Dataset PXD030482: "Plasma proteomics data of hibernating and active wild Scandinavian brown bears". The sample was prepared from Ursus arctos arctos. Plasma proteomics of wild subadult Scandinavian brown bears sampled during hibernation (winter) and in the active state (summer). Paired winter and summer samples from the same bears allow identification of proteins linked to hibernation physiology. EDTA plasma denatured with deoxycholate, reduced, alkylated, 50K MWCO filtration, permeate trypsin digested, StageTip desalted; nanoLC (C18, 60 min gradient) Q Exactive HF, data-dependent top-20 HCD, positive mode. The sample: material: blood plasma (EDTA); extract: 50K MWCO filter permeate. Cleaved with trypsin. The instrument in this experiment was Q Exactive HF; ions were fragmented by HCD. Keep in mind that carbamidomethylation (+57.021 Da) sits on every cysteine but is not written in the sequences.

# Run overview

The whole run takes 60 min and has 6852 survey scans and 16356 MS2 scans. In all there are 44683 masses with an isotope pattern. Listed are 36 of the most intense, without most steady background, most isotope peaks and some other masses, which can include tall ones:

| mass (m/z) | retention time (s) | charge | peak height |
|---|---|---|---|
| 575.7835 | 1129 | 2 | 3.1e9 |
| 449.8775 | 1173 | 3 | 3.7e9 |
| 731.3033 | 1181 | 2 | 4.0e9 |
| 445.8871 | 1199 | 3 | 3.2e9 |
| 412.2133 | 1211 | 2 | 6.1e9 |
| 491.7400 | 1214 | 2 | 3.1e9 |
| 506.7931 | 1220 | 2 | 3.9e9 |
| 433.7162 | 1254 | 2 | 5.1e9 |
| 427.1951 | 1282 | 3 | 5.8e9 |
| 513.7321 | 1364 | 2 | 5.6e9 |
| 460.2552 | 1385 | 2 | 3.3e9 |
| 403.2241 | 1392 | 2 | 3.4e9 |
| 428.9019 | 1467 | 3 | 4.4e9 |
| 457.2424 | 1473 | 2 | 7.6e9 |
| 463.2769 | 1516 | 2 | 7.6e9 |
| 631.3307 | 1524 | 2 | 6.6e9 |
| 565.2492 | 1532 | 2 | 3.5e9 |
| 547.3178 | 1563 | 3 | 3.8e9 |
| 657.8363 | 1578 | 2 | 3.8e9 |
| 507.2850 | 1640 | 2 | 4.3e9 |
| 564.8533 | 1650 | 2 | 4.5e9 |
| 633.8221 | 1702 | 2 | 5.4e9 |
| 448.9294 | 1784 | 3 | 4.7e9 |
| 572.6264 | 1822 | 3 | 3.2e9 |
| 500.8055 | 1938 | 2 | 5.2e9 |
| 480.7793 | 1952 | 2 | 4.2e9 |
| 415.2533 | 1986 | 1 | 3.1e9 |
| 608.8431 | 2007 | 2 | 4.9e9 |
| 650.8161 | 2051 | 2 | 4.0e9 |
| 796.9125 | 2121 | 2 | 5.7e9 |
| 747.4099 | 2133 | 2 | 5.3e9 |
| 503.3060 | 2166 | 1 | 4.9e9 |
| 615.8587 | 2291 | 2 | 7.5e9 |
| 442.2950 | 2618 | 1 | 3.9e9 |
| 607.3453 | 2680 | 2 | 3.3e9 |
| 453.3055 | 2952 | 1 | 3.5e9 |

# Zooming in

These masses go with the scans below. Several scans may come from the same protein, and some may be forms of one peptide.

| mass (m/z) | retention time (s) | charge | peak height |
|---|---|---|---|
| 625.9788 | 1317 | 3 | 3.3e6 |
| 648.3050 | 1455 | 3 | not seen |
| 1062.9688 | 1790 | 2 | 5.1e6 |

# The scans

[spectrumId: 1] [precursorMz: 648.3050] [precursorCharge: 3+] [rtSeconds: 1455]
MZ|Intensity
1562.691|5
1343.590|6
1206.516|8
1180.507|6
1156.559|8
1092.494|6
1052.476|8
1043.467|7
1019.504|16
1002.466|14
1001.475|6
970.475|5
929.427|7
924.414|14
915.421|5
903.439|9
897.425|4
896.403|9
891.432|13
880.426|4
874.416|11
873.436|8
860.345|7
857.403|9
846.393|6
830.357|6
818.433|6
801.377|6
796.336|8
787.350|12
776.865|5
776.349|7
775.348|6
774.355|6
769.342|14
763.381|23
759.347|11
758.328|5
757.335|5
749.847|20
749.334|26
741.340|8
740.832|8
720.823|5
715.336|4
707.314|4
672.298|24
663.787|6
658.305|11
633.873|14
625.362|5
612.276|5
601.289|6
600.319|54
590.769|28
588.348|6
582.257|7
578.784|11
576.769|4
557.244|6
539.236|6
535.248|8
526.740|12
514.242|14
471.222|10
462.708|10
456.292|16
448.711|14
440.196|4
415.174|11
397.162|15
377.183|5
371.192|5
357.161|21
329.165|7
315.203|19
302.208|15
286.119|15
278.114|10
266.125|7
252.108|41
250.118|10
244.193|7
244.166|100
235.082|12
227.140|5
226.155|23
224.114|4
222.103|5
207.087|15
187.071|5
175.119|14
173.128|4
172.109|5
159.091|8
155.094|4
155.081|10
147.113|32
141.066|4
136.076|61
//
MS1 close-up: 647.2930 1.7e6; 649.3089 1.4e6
Sequence: YNHVSWHQQYPGMAPK - favoured, 75%; else none of these - outside chance, 25%
Fragment assignments: y1 at 147.113; y2 at 244.166; y3 at 315.203; y6 at 600.319; y7 at 763.381; y8 at 891.432; y9 at 1019.504; y10 at 1156.559; y10++ at 578.784; y12++ at 715.336; b2 at 278.114; b3 at 415.174; b4 at 514.242; b6 at 787.350; b7 at 924.414; b7++ at 462.708; b8 at 1052.476; b8++ at 526.740; b9++ at 590.769; b10 at 1343.590; b10++ at 672.298; b11++ at 720.823; b12++ at 749.334; y2-H2O at 226.155; y2-NH3 at 227.140; y8-NH3 at 874.416; y9-NH3 at 1002.466; b3-H2O at 397.162; b6-H2O at 769.342; b9-NH3++ at 582.257; b10-NH3++ at 663.787; b12-NH3++ at 740.832; a2 at 250.118; internal PG at 155.081; internal NH-CO at 224.114; internal NH at 252.108; internal HQ at 266.125; internal PGM at 286.119; internal PGMA at 357.161; internal SWHQ at 539.236; internal HQQY at 557.244; Y immonium at 136.076; W immonium at 159.091

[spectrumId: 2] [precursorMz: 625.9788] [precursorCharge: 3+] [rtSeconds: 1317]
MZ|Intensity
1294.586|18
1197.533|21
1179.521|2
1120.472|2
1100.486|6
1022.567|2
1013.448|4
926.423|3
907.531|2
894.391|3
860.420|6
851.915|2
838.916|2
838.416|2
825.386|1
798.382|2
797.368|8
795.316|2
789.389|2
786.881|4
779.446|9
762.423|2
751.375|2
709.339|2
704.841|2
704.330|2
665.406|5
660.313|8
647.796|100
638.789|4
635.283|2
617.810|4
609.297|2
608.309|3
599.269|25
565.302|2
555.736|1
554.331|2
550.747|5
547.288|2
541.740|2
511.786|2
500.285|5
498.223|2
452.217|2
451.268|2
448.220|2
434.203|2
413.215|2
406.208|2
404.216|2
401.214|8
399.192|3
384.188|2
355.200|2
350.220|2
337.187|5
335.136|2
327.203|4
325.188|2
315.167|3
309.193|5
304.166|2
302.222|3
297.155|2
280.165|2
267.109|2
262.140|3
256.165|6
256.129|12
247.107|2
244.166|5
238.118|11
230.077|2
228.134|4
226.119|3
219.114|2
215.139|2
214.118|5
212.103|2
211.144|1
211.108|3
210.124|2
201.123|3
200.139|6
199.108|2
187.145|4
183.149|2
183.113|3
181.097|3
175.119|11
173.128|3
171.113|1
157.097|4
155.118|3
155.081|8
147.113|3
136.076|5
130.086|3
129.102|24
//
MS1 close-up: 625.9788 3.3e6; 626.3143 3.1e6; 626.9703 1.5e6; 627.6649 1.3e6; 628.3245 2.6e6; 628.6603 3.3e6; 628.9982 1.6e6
Sequence: GPTVNLPPSSEHCVPER - probable, 90%
Fragment assignments: y1 at 175.119; y2 at 304.166; y3 at 401.214; y4 at 500.285; y5 at 660.313; y6 at 797.368; y6++ at 399.192; y7 at 926.423; y8 at 1013.448; y9 at 1100.486; y9++ at 550.747; y10 at 1197.533; y10++ at 599.269; y11 at 1294.586; y11++ at 647.796; y12++ at 704.330; b2 at 155.081; b3 at 256.129; b4 at 355.200; b15++ at 786.881; y3-NH3 at 384.188; y8-H2O++ at 498.223; y9-H2O++ at 541.740; y10-H2O at 1179.521; y11-H2O++ at 638.789; b3-H2O at 238.118; b4-H2O at 337.187; b5-NH3 at 452.217; b6-NH3 at 565.302; a3 at 228.134; a4 at 327.203; internal PT-CO at 171.113; internal TV-CO at 173.128; internal PT-H2O at 181.097; internal TV-H2O at 183.113; internal LP-CO at 183.149; internal PT at 199.108; internal TV at 201.123; internal LP at 211.144; internal VN at 214.118; internal EH at 267.109; internal TVN-H2O at 297.155; internal TVN at 315.167; internal NLP at 325.188; internal PPSSEH at 635.283

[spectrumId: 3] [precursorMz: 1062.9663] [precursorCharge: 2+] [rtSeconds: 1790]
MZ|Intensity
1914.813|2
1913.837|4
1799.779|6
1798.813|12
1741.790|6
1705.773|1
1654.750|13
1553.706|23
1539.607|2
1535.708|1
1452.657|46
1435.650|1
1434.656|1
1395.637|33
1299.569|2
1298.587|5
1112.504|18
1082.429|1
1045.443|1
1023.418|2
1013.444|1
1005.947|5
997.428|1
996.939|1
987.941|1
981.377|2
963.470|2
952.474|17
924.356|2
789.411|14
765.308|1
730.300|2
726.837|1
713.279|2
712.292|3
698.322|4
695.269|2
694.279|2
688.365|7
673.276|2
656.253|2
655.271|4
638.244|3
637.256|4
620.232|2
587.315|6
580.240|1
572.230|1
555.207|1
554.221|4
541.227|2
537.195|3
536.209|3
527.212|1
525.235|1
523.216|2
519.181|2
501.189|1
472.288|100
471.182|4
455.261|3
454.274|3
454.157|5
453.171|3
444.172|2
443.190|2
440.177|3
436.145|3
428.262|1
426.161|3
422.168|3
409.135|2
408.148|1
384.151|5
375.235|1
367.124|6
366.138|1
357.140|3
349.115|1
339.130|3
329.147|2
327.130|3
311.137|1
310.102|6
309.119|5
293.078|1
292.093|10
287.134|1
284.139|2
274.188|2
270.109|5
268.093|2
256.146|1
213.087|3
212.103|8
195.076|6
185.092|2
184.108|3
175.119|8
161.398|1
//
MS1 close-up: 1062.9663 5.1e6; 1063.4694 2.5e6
Sequence: NPDGSTTGPWCYTTDPTVR - secure, 99%
Fragment assignments: y1 at 175.119; y2 at 274.188; y3 at 375.235; y4 at 472.288; y5 at 587.315; y6 at 688.365; y7 at 789.411; y8 at 952.474; y9 at 1112.504; y10 at 1298.587; y11 at 1395.637; y11++ at 698.322; y12 at 1452.657; y12++ at 726.837; y13 at 1553.706; y14 at 1654.750; y15 at 1741.790; y16 at 1798.813; y17 at 1913.837; y18++ at 1005.947; b2 at 212.103; b3 at 327.130; b4 at 384.151; b5 at 471.182; b6 at 572.230; b7 at 673.276; b8 at 730.300; y4-H2O at 454.274; y4-NH3 at 455.261; y12-H2O at 1434.656; y13-H2O at 1535.708; y18-H2O++ at 996.939; y18-NH3++ at 997.428; b2-NH3 at 195.076; b3-H2O at 309.119; b3-NH3 at 310.102; b4-H2O at 366.138; b4-NH3 at 367.124; b5-H2O at 453.171; b5-NH3 at 454.157; b6-H2O at 554.221; b6-NH3 at 555.207; b7-H2O at 655.271; b7-NH3 at 656.253; b8-H2O at 712.292; b8-NH3 at 713.279; a2 at 184.108; a5 at 443.190; internal PD-CO at 185.092; internal PD at 213.087; internal PW-CO at 256.146; internal PDG at 270.109; internal PW at 284.139; internal PDGS at 357.140; internal PWC at 444.172; internal GPWC at 501.189; y12-H2O isotope at 1435.650

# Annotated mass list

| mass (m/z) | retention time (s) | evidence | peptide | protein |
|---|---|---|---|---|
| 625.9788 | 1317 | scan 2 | GPTVNLPPSSEHCVPER | Prothrombin (A0A8M1GH29) |
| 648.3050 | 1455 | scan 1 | YNHVSWHQQYPGMAPK (uncertain) | - |
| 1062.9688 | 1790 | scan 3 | NPDGSTTGPWCYTTDPTVR | Prothrombin (A0A8M1GH29) |

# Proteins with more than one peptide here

- Scans 2 and 3: 2 peptides of Prothrombin (F2, A0A8M1GH29, Ursus maritimus). These scans cover residues 161-179 and 203-219 of its 623 residues.